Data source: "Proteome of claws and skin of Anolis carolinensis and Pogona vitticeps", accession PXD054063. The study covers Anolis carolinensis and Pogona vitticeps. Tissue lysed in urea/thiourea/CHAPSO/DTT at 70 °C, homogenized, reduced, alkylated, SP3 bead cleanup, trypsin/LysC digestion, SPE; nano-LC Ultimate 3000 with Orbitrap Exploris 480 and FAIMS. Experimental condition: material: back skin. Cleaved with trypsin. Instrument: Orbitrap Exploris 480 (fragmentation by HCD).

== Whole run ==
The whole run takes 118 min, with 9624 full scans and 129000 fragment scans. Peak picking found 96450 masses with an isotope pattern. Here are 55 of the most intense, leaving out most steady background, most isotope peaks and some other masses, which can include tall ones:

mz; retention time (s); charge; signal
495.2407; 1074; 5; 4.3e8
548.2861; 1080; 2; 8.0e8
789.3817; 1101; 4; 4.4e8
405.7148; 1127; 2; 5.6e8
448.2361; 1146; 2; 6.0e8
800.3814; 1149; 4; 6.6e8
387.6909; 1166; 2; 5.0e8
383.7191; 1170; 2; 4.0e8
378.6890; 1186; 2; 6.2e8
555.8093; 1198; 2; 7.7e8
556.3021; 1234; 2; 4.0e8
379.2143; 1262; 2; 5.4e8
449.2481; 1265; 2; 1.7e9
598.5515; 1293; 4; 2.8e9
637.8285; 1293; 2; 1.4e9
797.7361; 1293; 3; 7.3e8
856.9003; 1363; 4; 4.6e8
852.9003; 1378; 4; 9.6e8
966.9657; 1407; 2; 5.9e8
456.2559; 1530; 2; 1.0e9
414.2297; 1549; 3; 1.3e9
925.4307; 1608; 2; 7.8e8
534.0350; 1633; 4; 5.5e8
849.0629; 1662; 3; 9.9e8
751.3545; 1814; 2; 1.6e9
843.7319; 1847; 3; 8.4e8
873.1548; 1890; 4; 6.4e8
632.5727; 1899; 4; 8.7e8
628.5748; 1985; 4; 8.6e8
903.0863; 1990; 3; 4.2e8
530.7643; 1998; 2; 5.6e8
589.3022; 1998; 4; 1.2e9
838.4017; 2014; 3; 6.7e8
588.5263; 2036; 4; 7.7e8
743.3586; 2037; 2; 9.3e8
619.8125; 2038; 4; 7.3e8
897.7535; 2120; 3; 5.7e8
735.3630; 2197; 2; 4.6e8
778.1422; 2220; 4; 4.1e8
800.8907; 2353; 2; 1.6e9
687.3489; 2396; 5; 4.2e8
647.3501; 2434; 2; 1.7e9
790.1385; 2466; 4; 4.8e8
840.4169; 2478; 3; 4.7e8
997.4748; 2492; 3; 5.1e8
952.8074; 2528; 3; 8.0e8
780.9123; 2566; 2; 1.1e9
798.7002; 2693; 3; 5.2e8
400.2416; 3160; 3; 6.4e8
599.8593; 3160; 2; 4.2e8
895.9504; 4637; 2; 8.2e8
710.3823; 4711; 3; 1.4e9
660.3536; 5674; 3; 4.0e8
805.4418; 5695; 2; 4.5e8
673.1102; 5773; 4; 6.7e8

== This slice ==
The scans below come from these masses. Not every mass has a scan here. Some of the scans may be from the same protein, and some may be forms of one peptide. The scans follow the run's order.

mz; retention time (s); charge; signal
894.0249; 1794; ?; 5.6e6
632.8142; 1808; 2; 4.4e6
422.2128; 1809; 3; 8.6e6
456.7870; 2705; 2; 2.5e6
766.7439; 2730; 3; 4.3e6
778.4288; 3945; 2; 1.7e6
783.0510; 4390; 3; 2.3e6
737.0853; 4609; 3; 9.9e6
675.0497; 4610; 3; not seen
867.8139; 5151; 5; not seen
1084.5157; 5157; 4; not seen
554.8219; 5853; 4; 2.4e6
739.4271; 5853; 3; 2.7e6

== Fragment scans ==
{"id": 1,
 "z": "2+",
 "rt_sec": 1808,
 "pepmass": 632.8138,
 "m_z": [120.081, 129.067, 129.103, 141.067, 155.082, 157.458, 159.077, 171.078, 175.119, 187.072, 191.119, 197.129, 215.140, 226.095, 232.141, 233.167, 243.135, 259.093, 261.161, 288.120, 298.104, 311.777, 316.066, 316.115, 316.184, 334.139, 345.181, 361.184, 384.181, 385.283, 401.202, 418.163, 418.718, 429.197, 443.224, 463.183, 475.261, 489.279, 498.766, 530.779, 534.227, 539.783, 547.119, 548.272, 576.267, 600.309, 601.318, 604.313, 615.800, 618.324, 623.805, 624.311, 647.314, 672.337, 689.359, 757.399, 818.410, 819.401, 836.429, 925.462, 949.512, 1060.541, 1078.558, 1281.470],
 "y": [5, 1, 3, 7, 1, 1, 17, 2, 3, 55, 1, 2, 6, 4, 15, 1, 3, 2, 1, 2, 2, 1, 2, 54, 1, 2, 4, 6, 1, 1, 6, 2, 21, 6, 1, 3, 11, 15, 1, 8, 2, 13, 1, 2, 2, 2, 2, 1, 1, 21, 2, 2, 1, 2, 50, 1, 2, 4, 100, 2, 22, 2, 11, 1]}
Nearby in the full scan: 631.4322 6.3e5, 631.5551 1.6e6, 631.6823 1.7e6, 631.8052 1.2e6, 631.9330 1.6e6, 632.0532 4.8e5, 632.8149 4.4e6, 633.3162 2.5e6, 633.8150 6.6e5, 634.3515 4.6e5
Annotated peaks:
ion	m/z
imm. F	120.081
a2+	159.077
y1+	175.119
b2+	187.072
int EI-CO	215.140
y2+	232.141
int IF-CO	233.167
int EI	243.135
int EE	259.093
int IF	261.161
a3+	288.120
b3-H2O+	298.104
b3+	316.115
y6++	345.181
y3+	361.184
a4+	401.202
y7++	418.718
b4+	429.197
y8++	475.261
y4+	489.279
y9-H2O++	530.779
y9++	539.783
a5+	548.272
b5+	576.267
y5-H2O+	600.309
y5+	618.324
precursor-H2O++	623.805
precursor-H2O++ isotope	624.311
y6-NH3+	672.337
y6+	689.359
y7-NH3+	819.401
y7+	836.429
y8+	949.512
y9-H2O+	1060.541
y9+	1078.558
ID: GEEIFAEKEGR (0.99)
From: Myosin-binding protein C, fast-type isoform X1 (MYBPC2, A0A6J0UT60)

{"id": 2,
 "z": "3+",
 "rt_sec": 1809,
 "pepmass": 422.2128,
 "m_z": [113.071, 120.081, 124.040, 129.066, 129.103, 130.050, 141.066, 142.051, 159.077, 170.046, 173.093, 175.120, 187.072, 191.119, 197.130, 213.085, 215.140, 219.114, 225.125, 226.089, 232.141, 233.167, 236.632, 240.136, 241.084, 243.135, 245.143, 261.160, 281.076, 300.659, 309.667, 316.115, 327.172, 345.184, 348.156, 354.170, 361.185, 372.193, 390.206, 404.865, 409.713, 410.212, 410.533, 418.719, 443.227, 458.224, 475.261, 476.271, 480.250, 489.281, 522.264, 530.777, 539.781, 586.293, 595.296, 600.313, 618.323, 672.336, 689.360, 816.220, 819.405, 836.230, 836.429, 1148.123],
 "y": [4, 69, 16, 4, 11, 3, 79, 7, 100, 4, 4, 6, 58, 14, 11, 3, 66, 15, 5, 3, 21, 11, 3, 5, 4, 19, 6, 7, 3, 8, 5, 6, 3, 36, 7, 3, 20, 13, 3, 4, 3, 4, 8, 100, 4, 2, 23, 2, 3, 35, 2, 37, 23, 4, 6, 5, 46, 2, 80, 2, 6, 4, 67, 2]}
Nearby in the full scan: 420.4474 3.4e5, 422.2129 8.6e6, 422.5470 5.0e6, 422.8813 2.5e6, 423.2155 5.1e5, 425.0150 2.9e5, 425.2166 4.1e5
Same neutral mass as scan 1, at another charge and at about the same time. The peaks in common include that scan's y4+, y5+, y6+, y6++, y7+, y7++, y8++ and y9++.
Annotated peaks:
ion	m/z
imm. F	120.081
a2+	159.077
y1+	175.120
b2+	187.072
int FA-CO	191.119
int EI-CO	215.140
int FA	219.114
int EI-H2O	225.125
y2+	232.141
int IF-CO	233.167
y4-NH3++	236.632
int EI	243.135
y4++	245.143
int IF	261.160
y5-H2O++	300.659
y5++	309.667
b3+	316.115
y6++	345.184
int FAE	348.156
y3+	361.185
int EIF-H2O	372.193
int EIF	390.206
y7-H2O++	409.713
y7++	418.719
int AEKE	458.224
y8++	475.261
y4+	489.281
y9-H2O++	530.777
y9++	539.781
y10-H2O++	595.296
y5-H2O+	600.313
y5+	618.323
y6-NH3+	672.336
y6+	689.360
y7-NH3+	819.405
y7+	836.429
ID: GEEIFAEKEGR (0.99)
From: Myosin-binding protein C, fast-type isoform X1 (MYBPC2, A0A6J0UT60)

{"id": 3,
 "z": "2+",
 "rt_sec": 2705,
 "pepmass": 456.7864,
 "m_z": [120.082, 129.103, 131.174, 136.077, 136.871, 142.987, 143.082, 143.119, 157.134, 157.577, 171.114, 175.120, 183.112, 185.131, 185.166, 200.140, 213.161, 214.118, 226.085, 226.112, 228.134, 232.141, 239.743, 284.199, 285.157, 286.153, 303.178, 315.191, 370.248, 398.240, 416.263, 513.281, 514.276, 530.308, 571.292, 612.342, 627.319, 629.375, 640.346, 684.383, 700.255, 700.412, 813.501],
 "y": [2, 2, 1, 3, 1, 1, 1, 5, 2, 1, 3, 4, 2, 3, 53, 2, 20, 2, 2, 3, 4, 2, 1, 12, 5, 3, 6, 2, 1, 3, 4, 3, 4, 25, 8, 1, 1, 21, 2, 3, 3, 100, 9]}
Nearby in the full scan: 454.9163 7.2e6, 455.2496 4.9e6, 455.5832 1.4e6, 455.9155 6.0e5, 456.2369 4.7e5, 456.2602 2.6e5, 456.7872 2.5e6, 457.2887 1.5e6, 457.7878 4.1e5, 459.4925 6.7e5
Annotated peaks:
ion	m/z
int AV-CO	143.119
int IA-CO	157.134
int AV	171.114
y1+	175.120
int IA	185.131
a2+	185.166
int NI-CO	200.140
b2+	213.161
int VN	214.118
int NI	228.134
y2+	232.141
b3+	284.199
int AVN	285.157
y3-NH3+	286.153
y3+	303.178
y6++	315.191
int IAVN	398.240
y4+	416.263
y5-NH3+	513.281
y5+	530.308
y6-NH3+	612.342
y6+	629.375
y7+	700.412
y8+	813.501
ID: VIAVNIAGR (0.99)
From: Myosin-binding protein C, fast-type isoform X1 (MYBPC2, A0A6J0UT60)

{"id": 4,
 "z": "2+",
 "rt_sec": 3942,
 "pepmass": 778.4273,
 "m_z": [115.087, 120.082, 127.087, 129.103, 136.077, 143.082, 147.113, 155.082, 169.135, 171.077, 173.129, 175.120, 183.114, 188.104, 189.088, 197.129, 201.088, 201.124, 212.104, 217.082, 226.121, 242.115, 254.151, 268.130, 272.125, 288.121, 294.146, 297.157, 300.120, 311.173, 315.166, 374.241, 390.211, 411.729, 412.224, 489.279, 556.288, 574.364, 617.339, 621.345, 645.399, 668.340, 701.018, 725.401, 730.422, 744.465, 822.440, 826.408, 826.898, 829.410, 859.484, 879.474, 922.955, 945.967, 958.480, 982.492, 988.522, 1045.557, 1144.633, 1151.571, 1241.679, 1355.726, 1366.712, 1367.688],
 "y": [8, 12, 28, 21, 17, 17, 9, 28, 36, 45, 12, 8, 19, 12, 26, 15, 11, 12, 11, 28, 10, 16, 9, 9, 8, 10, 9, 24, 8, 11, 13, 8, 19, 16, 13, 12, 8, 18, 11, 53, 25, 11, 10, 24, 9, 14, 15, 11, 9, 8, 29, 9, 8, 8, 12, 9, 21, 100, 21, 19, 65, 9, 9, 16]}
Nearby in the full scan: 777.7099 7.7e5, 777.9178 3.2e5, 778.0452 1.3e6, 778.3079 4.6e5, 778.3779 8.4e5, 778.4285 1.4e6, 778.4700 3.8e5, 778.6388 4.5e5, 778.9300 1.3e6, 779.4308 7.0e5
Annotated peaks:
ion	m/z
y1-H2O+	129.103
y1+	147.113
int PV-CO	169.135
a2+	173.129
b2-H2O+	183.114
int PV	197.129
b2+	201.124
int NP	212.104
int PVG	254.151
b3-H2O+	297.157
int NPV	311.173
b3+	315.166
y3+	374.241
b4+	412.224
y5+	574.364
y12++	621.345
y6+	645.399
y7+	744.465
y8+	859.484
b10+	982.492
y9+	988.522
y10+	1045.557
y11+	1144.633
y12+	1241.679
y13+	1355.726
ID: VTNPVGEDVASLNIK (0.99)
From: Myosin-binding protein C, fast-type isoform X1 (MYBPC2, A0A6J0UT60)

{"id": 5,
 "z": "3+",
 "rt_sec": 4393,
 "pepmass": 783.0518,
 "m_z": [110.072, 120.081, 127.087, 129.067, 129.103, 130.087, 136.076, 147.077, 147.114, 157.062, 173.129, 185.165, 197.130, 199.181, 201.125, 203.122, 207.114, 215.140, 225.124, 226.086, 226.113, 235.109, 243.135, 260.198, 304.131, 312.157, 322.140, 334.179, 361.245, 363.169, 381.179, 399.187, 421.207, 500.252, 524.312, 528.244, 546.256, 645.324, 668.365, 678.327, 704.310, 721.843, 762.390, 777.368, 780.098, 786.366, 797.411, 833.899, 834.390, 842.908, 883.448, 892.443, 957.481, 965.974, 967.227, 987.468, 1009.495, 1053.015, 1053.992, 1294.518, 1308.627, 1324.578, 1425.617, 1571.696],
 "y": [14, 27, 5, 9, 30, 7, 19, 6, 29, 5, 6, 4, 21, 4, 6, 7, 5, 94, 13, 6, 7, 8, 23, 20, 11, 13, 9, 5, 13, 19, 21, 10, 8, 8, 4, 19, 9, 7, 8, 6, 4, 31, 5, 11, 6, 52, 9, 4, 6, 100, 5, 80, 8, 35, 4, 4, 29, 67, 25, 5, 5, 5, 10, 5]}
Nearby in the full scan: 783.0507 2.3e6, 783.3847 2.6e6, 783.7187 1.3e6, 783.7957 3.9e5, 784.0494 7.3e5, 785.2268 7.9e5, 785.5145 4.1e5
Annotated peaks:
ion	m/z
imm. F	120.081
y1-H2O+	129.103
y1-NH3+	130.087
imm. Y	136.076
y1+	147.114
int LS-CO	173.129
int LS	201.125
int SF-CO	207.114
a2+	215.140
b2-H2O+	225.124
int SF	235.109
b2+	243.135
y2+	260.198
int SSF-H2O	304.131
b3-H2O+	312.157
int SSF	322.140
int SFV	334.179
y3+	361.245
b4-H2O+	399.187
int SSFV	421.207
y4+	524.312
b5-H2O+	546.256
b6-H2O+	645.324
y6+	668.365
y12++	678.327
y13++	721.843
precursor-NH3+++	777.368
y14++	786.366
y7+	797.411
y15-H2O++	833.899
y15-NH3++	834.390
y15++	842.908
y16++	892.443
y17++	965.974
y18++	1009.495
y19++	1053.015
ID: ELSSFVIESAERSDEGSYTIK (0.99)
From: Myosin-binding protein C, fast-type isoform X1 (MYBPC2, A0A6J0UT60)

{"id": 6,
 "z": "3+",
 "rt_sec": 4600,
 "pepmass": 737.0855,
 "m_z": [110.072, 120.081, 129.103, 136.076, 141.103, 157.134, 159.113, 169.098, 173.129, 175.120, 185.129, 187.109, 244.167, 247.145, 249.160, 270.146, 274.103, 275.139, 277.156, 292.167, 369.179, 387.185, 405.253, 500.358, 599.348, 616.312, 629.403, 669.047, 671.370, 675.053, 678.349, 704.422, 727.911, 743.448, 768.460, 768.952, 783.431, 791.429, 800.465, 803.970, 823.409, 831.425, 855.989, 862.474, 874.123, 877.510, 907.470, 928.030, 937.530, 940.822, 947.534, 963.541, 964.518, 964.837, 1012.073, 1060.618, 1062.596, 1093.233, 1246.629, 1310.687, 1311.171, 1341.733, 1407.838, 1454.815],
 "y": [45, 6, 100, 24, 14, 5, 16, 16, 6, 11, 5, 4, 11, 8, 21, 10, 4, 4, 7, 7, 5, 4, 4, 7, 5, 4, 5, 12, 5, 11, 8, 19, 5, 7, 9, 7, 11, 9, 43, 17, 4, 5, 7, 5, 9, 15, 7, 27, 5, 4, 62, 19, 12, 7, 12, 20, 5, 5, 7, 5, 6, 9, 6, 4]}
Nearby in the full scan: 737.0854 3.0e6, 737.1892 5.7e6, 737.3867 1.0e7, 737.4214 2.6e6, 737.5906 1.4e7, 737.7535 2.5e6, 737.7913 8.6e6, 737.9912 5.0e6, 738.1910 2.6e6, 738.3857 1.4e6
Annotated peaks:
ion	m/z
imm. F	120.081
y1-H2O+	129.103
a2+	159.113
b2-H2O+	169.098
b2+	187.109
y2+	244.167
int PAT	270.146
y5+	599.348
int PATFAQ	616.312
y18+++	675.053
y12++	704.422
y13++	768.460
y14++	803.970
y15++	877.510
y16++	928.030
y17++	963.541
y18++	1012.073
y12+	1407.838
ID: SVPATFAQPVTIREIVQQPK (0.90)
From: Myosin-binding protein C, fast-type isoform X1 (MYBPC2, A0A6J0UT60)

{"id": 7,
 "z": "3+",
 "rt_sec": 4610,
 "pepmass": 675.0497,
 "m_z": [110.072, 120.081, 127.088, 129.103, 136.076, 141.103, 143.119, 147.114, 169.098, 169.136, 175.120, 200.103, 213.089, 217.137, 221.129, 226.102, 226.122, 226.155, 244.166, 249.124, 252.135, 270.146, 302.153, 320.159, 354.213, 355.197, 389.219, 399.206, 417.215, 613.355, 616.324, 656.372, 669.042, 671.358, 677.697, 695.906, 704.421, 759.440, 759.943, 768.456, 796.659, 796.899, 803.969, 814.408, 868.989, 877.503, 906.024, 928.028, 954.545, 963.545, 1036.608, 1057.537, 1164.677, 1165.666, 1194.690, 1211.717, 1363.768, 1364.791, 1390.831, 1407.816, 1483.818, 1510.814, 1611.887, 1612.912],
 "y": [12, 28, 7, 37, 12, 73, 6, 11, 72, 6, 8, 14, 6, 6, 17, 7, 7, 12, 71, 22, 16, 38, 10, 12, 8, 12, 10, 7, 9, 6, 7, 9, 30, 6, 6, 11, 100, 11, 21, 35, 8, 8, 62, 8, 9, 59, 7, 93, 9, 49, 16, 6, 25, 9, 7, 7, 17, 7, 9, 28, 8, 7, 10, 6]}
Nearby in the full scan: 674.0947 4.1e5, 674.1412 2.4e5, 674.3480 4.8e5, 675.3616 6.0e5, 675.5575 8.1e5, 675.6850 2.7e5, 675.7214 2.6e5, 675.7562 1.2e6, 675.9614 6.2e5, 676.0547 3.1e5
Against scan 6, this peptide measures about 186.11 Da lighter. Recurring here: scan 6's y2+, y12++, y13++, y14++, y15++, y16++ and y17++.
Annotated peaks:
ion	m/z
imm. F	120.081
y1-H2O+	129.103
a2+	141.103
y1+	147.114
b2+	169.098
int AQ	200.103
int TF-CO	221.129
y2-H2O+	226.155
y2+	244.166
int TF	249.124
b3-H2O+	252.135
b3+	270.146
int ATF-H2O	302.153
int ATF	320.159
y3-H2O+	354.213
y3-NH3+	355.197
a4+	389.219
b4-H2O+	399.206
b4+	417.215
precursor-H2O+++	669.042
y12-NH3++	695.906
y12++	704.421
y13-H2O++	759.440
y13-NH3++	759.943
y13++	768.456
y14++	803.969
y15-NH3++	868.989
y15++	877.503
y16++	928.028
y17-H2O++	954.545
y17++	963.545
y10-NH3+	1194.690
y10+	1211.717
ID: PATFAQPVTIREIVQQPK (0.99)
From: Myosin-binding protein C, fast-type isoform X1 (MYBPC2, A0A6J0UT60)

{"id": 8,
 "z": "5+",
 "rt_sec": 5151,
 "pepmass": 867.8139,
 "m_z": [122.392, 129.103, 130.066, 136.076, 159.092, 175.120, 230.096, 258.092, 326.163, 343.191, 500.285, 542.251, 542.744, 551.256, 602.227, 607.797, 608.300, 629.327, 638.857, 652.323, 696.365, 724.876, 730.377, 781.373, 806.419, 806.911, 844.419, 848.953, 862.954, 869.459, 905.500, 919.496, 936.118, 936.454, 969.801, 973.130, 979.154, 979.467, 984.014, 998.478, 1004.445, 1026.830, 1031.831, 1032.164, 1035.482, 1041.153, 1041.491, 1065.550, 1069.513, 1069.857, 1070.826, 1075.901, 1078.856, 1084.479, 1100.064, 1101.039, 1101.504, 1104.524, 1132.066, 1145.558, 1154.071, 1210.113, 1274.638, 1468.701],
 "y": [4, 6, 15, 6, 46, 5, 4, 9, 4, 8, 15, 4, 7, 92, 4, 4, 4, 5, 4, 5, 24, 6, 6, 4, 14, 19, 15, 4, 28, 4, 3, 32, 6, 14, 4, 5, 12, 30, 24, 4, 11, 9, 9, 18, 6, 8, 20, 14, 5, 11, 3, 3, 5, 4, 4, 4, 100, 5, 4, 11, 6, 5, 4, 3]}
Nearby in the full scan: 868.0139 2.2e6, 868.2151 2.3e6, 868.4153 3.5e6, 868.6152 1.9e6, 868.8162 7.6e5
Annotated peaks:
ion	m/z
imm. Y	136.076
imm. W	159.092
y1+	175.120
int PC[Carbamidomethyl]-CO	230.096
int PC[Carbamidomethyl]	258.092
b2-NH3+	326.163
b2+	343.191
y4+	500.285
y9-H2O++	542.251
y9-NH3++	542.744
y9++	551.256
int PC[Carbamidomethyl]NTE	602.227
y10++	607.797
y10++ isotope	608.300
y5+	629.327
b12++	638.857
b5+	652.323
b13++	696.365
b14++	724.876
y6+	730.377
y7+	844.419
b16++	862.954
b17++	919.496
b25+++	936.118
b25+++ isotope	936.454
b18++	984.014
y8+	1004.445
b27+++	1041.153
b27+++ isotope	1041.491
b19++	1065.550
b28+++	1078.856
y9-NH3+	1084.479
y9+	1101.504
b20++	1145.558
ID: WRPPDRIGAGGIDGYLIEYC[Carbamidomethyl]KEGSDEWIPC[Carbamidomethyl]NTEPVER (0.99)
From: Myosin-binding protein C, fast-type isoform X1 (MYBPC2, A0A6J0UT60)

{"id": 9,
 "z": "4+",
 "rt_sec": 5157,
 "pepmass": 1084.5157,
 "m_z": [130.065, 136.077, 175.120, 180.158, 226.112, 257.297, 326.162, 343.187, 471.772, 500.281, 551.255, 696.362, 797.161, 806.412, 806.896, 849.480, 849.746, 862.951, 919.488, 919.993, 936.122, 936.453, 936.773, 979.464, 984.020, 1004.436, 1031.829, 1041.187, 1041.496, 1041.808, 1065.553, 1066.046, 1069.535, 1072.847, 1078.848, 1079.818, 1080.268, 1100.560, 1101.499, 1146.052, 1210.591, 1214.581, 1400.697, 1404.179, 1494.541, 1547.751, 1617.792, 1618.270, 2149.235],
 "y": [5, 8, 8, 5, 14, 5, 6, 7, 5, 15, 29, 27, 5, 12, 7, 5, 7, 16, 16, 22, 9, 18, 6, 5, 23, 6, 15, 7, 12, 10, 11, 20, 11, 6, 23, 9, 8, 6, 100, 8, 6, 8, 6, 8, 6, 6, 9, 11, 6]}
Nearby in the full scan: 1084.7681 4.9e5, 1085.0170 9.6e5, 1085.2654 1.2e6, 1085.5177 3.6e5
Same neutral mass as scan 8, in a different charge state and at about the same time. Shared peaks include scan 8's b19++, b25+++, b28+++, y1+, y4+, y8+, y9+ and y9++.
Annotated peaks:
ion	m/z
imm. Y	136.077
y1+	175.120
b2-NH3+	326.162
b2+	343.187
y4+	500.281
y9++	551.255
b13++	696.362
b15++	806.412
b22+++	849.746
b16++	862.951
b17++	919.488
b17++ isotope	919.993
b25+++	936.122
b25+++ isotope	936.453
b18++	984.020
y8+	1004.436
b19++	1065.553
b19++ isotope	1066.046
b28+++	1078.848
precursor-NH3++++	1080.268
y9+	1101.499
y10+	1214.581
b28++	1617.792
ID: WRPPDRIGAGGIDGYLIEYC[Carbamidomethyl]KEGSDEWIPC[Carbamidomethyl]NTEPVER (0.90)
From: Myosin-binding protein C, fast-type isoform X1 (MYBPC2, A0A6J0UT60)

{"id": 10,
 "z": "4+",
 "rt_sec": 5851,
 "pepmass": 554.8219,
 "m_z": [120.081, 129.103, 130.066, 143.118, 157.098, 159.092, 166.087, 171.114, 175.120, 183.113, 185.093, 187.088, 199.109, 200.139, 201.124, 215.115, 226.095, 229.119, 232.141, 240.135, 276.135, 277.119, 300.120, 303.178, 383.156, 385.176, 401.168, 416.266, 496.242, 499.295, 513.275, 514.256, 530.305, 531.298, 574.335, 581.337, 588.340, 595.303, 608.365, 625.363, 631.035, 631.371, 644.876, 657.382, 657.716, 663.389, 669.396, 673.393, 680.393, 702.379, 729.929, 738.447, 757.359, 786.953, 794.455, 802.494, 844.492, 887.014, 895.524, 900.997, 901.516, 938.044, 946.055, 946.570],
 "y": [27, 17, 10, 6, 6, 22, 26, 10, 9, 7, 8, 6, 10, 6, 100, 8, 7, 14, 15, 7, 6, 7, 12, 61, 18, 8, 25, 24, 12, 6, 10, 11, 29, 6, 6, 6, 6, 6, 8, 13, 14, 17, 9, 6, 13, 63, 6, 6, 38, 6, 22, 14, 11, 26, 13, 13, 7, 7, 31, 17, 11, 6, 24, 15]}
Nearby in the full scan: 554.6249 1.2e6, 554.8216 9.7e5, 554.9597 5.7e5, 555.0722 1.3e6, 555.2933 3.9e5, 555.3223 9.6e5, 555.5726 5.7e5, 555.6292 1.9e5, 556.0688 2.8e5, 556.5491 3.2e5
Against scan 3, the neutral mass is about 1303.70 Da heavier. Recurring here: scan 3's y1+, y2+, y3+, y4+ and y5+.
Annotated peaks:
ion	m/z
imm. F	120.081
int AV-CO	143.118
int AV	171.114
y1+	175.120
int PT	199.109
a2+	201.124
y2-NH3+	215.115
b2+	229.119
y2+	232.141
y3+	303.178
y4+	416.266
y5-NH3+	513.275
y5+	530.305
y11++	608.365
y17+++	631.035
y17+++ isotope	631.371
y18+++	663.389
y12-NH3++	673.393
b12++	702.379
y13-NH3++	729.929
y13++	738.447
b14++	794.455
y14++	802.494
y16-NH3++	887.014
y16++	895.524
b16++	900.997
y17++	946.055
ID: DLPTGEKLFFRVIAVNIAGR (0.99)
From: Myosin-binding protein C, fast-type isoform X1 (MYBPC2, A0A6J0UT60)

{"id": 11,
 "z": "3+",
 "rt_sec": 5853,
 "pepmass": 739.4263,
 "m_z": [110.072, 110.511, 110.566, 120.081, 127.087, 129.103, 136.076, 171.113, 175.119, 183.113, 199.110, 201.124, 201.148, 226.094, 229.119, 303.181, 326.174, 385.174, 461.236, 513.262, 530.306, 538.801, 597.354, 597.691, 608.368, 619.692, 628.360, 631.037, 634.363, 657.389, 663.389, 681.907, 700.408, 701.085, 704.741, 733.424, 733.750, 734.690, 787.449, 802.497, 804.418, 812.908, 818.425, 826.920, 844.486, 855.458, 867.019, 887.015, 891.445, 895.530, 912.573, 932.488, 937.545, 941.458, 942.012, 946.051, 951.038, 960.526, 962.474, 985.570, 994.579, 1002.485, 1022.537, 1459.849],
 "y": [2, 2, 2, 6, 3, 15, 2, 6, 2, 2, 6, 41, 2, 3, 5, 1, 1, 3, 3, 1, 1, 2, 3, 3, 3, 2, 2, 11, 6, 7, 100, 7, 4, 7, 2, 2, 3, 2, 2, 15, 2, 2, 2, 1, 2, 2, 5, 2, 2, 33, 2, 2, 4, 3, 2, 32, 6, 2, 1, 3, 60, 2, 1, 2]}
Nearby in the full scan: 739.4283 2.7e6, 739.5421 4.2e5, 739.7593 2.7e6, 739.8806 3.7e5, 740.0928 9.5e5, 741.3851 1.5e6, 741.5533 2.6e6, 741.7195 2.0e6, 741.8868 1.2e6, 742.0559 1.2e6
The same neutral mass as scan 10, in a different charge state and at about the same time. Shared peaks include that scan's y3+, y5+, y11++, y14++, y16++, y17++, y17+++ and y18+++.
Annotated peaks:
ion	m/z
imm. F	120.081
int AV	171.113
y1+	175.119
int PT	199.110
a2+	201.124
b2+	229.119
y3+	303.181
b3+	326.174
int PTGE	385.174
y5+	530.306
y11++	608.368
y17+++	631.037
y18+++	663.389
y12++	681.907
y7+	700.408
y19+++	701.085
precursor-H2O+++	733.424
precursor-NH3+++	733.750
y14++	802.497
y15++	867.019
y16-NH3++	887.015
y16++	895.530
y9+	912.573
y17-NH3++	937.545
y17++	946.051
y18-H2O++	985.570
y18++	994.579
ID: DLPTGEKLFFRVIAVNIAGR (0.99)
From: Myosin-binding protein C, fast-type isoform X1 (MYBPC2, A0A6J0UT60)

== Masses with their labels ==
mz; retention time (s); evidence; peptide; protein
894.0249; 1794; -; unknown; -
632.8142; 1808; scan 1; GEEIFAEKEGR; MYBPC2
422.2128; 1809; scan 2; GEEIFAEKEGR; MYBPC2
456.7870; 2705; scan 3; VIAVNIAGR; MYBPC2
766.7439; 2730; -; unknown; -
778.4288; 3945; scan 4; VTNPVGEDVASLNIK; MYBPC2
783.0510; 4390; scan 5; ELSSFVIESAERSDEGSYTIK; MYBPC2
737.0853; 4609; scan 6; SVPATFAQPVTIREIVQQPK; MYBPC2
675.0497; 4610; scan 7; PATFAQPVTIREIVQQPK; MYBPC2
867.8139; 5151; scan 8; WRPPDRIGAGGIDGYLIEYC[Carbamidomethyl]KEGSDEWIPC[Carbamidomethyl]NTEPVER; MYBPC2
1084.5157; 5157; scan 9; WRPPDRIGAGGIDGYLIEYC[Carbamidomethyl]KEGSDEWIPC[Carbamidomethyl]NTEPVER; MYBPC2
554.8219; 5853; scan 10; DLPTGEKLFFRVIAVNIAGR; MYBPC2
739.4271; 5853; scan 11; DLPTGEKLFFRVIAVNIAGR; MYBPC2

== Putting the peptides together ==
- Scans 1, 2, 3, 4, 5, 6, 7, 8, 9, 10 and 11: 8 peptides of Myosin-binding protein C, fast-type isoform X1 (MYBPC2, A0A6J0UT60). These scans cover residues 583-593, 601-636, 759-795 and 802-841 of its 1143 residues.